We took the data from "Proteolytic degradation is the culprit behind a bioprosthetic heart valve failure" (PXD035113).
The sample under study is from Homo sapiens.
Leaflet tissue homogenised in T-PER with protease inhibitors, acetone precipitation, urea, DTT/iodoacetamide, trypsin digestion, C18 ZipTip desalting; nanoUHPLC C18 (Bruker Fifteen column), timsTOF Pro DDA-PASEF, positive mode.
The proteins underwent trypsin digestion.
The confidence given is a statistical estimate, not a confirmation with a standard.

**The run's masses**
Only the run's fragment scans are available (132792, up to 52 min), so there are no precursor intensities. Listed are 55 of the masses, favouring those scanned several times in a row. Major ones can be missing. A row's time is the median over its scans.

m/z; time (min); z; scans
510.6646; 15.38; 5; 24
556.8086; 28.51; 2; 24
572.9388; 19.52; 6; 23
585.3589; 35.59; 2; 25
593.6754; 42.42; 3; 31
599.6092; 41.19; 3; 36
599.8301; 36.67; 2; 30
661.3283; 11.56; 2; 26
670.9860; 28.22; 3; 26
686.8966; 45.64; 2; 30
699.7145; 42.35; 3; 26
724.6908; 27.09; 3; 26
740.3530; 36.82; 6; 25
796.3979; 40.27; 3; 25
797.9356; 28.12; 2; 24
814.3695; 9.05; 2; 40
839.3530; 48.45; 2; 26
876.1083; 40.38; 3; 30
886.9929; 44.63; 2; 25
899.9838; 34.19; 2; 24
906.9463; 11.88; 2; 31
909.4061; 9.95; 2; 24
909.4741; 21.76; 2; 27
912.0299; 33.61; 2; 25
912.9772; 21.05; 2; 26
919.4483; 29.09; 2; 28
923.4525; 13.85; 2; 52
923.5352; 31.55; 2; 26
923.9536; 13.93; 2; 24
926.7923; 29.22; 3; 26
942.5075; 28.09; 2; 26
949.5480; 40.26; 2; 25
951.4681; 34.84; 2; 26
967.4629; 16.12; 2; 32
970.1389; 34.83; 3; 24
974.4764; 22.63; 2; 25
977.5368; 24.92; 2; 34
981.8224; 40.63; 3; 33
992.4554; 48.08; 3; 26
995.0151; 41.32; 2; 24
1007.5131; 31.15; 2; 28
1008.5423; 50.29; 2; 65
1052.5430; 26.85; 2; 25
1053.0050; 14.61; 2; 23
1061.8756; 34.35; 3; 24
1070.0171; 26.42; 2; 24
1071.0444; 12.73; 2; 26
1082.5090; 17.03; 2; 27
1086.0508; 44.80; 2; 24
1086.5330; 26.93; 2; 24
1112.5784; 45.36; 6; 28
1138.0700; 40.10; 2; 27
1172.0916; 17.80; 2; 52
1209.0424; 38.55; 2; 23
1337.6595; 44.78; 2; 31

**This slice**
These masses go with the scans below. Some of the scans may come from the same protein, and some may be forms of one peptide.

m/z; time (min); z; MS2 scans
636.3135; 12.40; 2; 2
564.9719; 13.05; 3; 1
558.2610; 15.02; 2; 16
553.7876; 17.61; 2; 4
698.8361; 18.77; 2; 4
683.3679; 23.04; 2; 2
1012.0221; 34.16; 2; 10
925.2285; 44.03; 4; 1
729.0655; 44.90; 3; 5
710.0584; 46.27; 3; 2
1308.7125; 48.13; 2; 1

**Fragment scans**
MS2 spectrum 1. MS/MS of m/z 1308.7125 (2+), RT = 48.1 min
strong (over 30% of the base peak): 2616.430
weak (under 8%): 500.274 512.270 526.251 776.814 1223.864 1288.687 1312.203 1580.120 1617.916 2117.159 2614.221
Fragment annotation: 526.251 y(4) | 2117.159 y(18) | 500.274 b(5) | 2616.430 parent
Assignment: LTDVAPVSFFLVLDVVYLVYESK
Confidence in the match: 60%
Source protein: Apolipoprotein L1 (APOL1, O14791), if the peptide is right

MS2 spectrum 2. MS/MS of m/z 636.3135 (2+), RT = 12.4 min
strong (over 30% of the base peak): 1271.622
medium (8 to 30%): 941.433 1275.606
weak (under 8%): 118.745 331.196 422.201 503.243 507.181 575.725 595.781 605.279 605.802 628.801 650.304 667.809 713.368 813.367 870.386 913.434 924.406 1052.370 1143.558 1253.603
Fragment annotation: 331.196 y(3) +PSK | 503.243 b(4) | 650.304 b(5) +F | 813.367 b(6) +Y | 870.386 b(7) +G | 941.433 b(8) +A | 924.406 b(8)-17 | 913.434 a(8) | 1271.622 parent
Assignment: RC(cam)SVFYGAPSK
Confidence in the match: 99%
Source protein: Complement C4-B (C4B, P0C0L5) (or a close relative)

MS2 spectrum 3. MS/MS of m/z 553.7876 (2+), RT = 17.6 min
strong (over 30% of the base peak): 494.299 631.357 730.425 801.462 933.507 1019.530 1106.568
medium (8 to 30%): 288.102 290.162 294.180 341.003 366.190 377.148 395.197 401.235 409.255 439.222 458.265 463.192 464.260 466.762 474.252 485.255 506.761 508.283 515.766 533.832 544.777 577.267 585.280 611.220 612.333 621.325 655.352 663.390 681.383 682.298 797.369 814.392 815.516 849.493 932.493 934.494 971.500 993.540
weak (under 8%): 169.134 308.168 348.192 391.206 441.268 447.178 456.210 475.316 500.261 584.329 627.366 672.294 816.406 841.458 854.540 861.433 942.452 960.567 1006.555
Fragment annotation: 294.180 y(2) +FK | 494.299 y(4) +SL | 631.357 y(5) +H | 730.425 y(6) +V | 801.462 y(7) +A | 401.235 y(7)(2+) | 932.493 y(8) +M | 466.762 y(8)(2+) | 1019.530 y(9) +S | 377.148 b(4) | 288.102 b(3)-18 | 682.298 b(7)-18 | 942.452 b(9)-18 | 544.777 parent-18(2+) | 1106.568 parent | 348.192 int SLF
Assignment: SSMAVHSLFK
Confidence in the match: 99%
Source protein: CD109 antigen (CD109, Q6YHK3)

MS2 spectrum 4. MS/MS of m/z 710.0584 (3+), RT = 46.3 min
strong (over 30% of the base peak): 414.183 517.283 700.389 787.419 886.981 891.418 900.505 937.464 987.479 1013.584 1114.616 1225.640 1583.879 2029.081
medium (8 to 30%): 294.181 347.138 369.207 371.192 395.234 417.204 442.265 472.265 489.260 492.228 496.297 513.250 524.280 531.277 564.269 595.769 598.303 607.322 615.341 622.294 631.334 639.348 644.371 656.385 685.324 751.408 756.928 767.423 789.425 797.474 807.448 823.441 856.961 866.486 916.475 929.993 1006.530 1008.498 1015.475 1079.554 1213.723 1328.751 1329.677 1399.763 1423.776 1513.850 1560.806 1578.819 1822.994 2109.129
Fragment annotation: 496.297 y(4) | 700.389 y(6) +GF | 787.419 y(7) +S | 900.505 y(8) +L | 1013.584 y(9) +L | 1399.763 y(13) | 756.928 y(14)(2+) +I | 1583.879 y(15) +A | 929.993 y(18)(2+) +SGM | 2029.081 y(20) +GL | 1006.530 y(20)-17(2+) | 598.303 b(7)-18 | 347.138 int SGMA | 371.192 int AIAD
Assignment: VGLSGMAIADVTLLSGFHALR
Confidence in the match: 99%
Source protein: Complement C4-B (C4B, P0C0L5) (or a close relative)

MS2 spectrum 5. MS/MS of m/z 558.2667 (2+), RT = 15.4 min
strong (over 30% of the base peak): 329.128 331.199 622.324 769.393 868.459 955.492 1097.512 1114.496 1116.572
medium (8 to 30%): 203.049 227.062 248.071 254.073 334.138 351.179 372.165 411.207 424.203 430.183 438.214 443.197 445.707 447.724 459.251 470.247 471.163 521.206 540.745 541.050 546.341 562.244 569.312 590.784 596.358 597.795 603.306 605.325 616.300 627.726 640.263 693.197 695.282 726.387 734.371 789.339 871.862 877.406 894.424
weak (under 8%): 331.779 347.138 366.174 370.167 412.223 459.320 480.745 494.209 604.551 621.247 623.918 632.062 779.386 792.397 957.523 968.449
Fragment annotation: 331.199 y(3) +PSK | 622.324 y(6) +YGA | 769.393 y(7) +F | 868.459 y(8) +V | 955.492 y(9) +S | 248.071 b(2) +C(cam)S | 347.138 b(3) +V | 494.209 b(4) +F | 329.128 b(3)-18
Assignment: C(cam)SVFYGAPSK
Confidence in the match: 90%
Source protein: Complement C4-B (C4B, P0C0L5) (or a close relative)

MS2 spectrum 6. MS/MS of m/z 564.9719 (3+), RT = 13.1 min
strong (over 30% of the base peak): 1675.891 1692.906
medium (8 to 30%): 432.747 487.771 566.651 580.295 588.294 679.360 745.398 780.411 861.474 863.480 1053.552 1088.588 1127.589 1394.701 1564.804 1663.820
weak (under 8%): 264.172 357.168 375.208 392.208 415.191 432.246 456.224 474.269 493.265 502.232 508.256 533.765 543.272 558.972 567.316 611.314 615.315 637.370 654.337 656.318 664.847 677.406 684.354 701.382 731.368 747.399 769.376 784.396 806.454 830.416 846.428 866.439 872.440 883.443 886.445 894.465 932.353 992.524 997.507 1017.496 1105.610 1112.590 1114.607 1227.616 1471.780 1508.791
Fragment annotation: 806.454 y(7) | 863.480 y(8) +G | 432.246 y(8)(2+) | 992.524 y(9) +E | 1105.610 y(10) +L | 654.337 y(12)(2+) +SD | 1394.701 y(13) +S | 1564.804 y(15) +GL | 588.294 b(6) | 701.382 b(7) +L | 830.416 b(8) +E | 1088.588 y(10)-17 | 745.398 y(14)-18(2+) | 684.354 b(7)-17 | 1227.616 b(12)-18 | 558.972 parent-18(3+) | 1692.906 parent
Assignment: KGLSSDLEGEKTTSLK
Confidence in the match: 99%
Source protein: A-kinase anchor protein 12 (AKAP12, Q02952)

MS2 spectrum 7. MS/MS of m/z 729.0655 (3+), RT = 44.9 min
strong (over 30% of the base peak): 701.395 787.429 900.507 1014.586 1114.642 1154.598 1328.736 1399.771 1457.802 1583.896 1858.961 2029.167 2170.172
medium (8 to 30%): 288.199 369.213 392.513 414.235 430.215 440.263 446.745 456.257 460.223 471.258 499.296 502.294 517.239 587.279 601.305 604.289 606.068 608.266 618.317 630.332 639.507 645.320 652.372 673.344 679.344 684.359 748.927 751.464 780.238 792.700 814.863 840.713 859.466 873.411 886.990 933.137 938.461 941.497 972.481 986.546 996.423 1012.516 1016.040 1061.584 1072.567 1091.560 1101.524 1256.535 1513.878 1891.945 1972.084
Compared with scan 4, this peptide measures about 57.02 Da heavier. The peaks in common include that scan's y(7), y(8), y(13) and y(15).
Fragment annotation: 288.199 y(2) +LR | 787.429 y(7) | 900.507 y(8) +L | 1114.642 y(10) +TL | 1328.736 y(12) +DV | 1399.771 y(13) +A | 1583.896 y(15) +AI | 1858.961 y(18) +SGM | 1972.084 y(19) +L | 986.546 y(19)(2+) | 414.235 b(4) | 471.258 b(5) +G | 673.344 b(7) +MA | 972.481 b(10) +IAD | 1154.598 b(12)-18
Assignment: (cam)-VGLSGMAIADVTLLSGFHALR
Confidence in the match: 70%
Source protein: Complement C4-B (C4B, P0C0L5) (or a close relative), if the peptide is right

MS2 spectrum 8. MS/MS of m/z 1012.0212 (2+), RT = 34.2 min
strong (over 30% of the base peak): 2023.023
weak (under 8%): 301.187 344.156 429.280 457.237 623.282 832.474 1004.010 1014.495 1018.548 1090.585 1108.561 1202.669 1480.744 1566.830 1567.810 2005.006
Fragment annotation: 301.187 y(3) +PGK | 429.280 y(4) +K | 832.474 y(7) +FQQ | 1018.548 y(8) +W | 1202.669 y(10) +LA | 1566.830 y(13) +SNY | 344.156 b(4) | 457.237 b(5) +I
Assignment: ASQGISNYLAWFQQKPGK
Confidence in the match: 90%
Source protein: Immunoglobulin kappa variable 1-16 (IGKV1-16, P04430)

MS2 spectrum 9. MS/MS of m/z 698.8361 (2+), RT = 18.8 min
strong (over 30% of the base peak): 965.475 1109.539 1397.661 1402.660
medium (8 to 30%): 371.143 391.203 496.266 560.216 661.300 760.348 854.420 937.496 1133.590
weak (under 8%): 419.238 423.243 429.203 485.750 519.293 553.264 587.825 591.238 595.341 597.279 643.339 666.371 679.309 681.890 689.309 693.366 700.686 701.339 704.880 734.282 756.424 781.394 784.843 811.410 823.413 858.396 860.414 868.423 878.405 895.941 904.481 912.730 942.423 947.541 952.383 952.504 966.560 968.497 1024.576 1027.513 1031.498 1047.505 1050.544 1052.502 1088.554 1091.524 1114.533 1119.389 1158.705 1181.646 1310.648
Fragment annotation: no assignments
Assignment: not identified

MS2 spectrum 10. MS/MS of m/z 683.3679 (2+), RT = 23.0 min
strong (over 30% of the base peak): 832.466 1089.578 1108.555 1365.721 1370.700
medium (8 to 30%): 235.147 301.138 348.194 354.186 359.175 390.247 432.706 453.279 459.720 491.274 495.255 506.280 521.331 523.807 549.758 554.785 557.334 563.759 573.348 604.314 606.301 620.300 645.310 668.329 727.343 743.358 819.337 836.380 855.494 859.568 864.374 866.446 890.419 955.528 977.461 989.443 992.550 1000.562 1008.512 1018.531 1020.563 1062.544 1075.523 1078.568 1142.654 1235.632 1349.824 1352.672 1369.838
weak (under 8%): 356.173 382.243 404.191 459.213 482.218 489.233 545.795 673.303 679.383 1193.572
Fragment annotation: 557.334 y(5) | 832.466 y(7) +FQ | 1018.531 y(8) +W | 1089.578 y(9) +A | 348.194 b(3) +YLA | 1365.721 parent
Assignment: YLAWFQQKPGK
Confidence in the match: 60%
Source protein: Immunoglobulin kappa variable 1-16 (IGKV1-16, P04430) (or a close relative), if the peptide is right

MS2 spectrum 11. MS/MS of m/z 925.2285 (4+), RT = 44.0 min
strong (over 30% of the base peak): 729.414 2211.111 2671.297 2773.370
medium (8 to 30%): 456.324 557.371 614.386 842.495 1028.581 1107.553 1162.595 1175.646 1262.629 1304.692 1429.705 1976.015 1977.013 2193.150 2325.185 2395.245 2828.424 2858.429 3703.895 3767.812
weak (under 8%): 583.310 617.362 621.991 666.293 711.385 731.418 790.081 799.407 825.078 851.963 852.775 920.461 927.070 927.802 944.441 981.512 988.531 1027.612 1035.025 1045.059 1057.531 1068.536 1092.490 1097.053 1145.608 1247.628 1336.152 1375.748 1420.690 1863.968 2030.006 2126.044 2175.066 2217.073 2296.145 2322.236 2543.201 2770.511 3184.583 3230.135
Fragment annotation: 456.324 y(4) | 557.371 y(5) +T | 614.386 y(6) +G | 1027.612 y(9) +WIN | 617.362 b(5) | 2211.111 b(20) | 1162.595 b(21)(2+) +I | 2395.245 b(22) +A | 1262.629 b(23)(2+) +E | 2671.297 b(24) +F | 1336.152 b(24)(2+) | 981.512 b(17)-18(2+) | 1068.536 b(19)-18(2+) | 1097.053 b(20)-18(2+) | 1420.690 b(25)-17(2+)
Assignment: VIEKFPAPVHIC(cam)VSWESSSGIAEFWINGTPLVK
Confidence in the match: 90%
Source protein: Serum amyloid P-component (APCS, P02743)

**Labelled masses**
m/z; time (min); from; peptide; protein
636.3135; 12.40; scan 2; RC(cam)SVFYGAPSK; C4B (or a close relative)
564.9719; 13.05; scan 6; KGLSSDLEGEKTTSLK; AKAP12
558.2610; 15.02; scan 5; C(cam)SVFYGAPSK; C4B (or a close relative)
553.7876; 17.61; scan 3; SSMAVHSLFK; CD109
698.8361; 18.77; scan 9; unlabelled; -
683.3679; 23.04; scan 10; YLAWFQQKPGK (uncertain); IGKV1-16 (or a close relative), if the peptide is right
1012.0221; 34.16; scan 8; ASQGISNYLAWFQQKPGK; IGKV1-16
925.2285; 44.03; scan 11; VIEKFPAPVHIC(cam)VSWESSSGIAEFWINGTPLVK; APCS
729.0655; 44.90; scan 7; (cam)-VGLSGMAIADVTLLSGFHALR (uncertain); C4B (or a close relative), if the peptide is right
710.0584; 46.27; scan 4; VGLSGMAIADVTLLSGFHALR; C4B (or a close relative)
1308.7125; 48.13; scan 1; LTDVAPVSFFLVLDVVYLVYESK (uncertain); APOL1, if the peptide is right

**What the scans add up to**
- Scans 2, 4 and 5: 3 peptides of Complement C4-B (C4B, P0C0L5). These scans cover residues 1478-1498 and 1565-1575 of its 1744 residues. Each could also come from a close relative. Scan 7 may belong here too.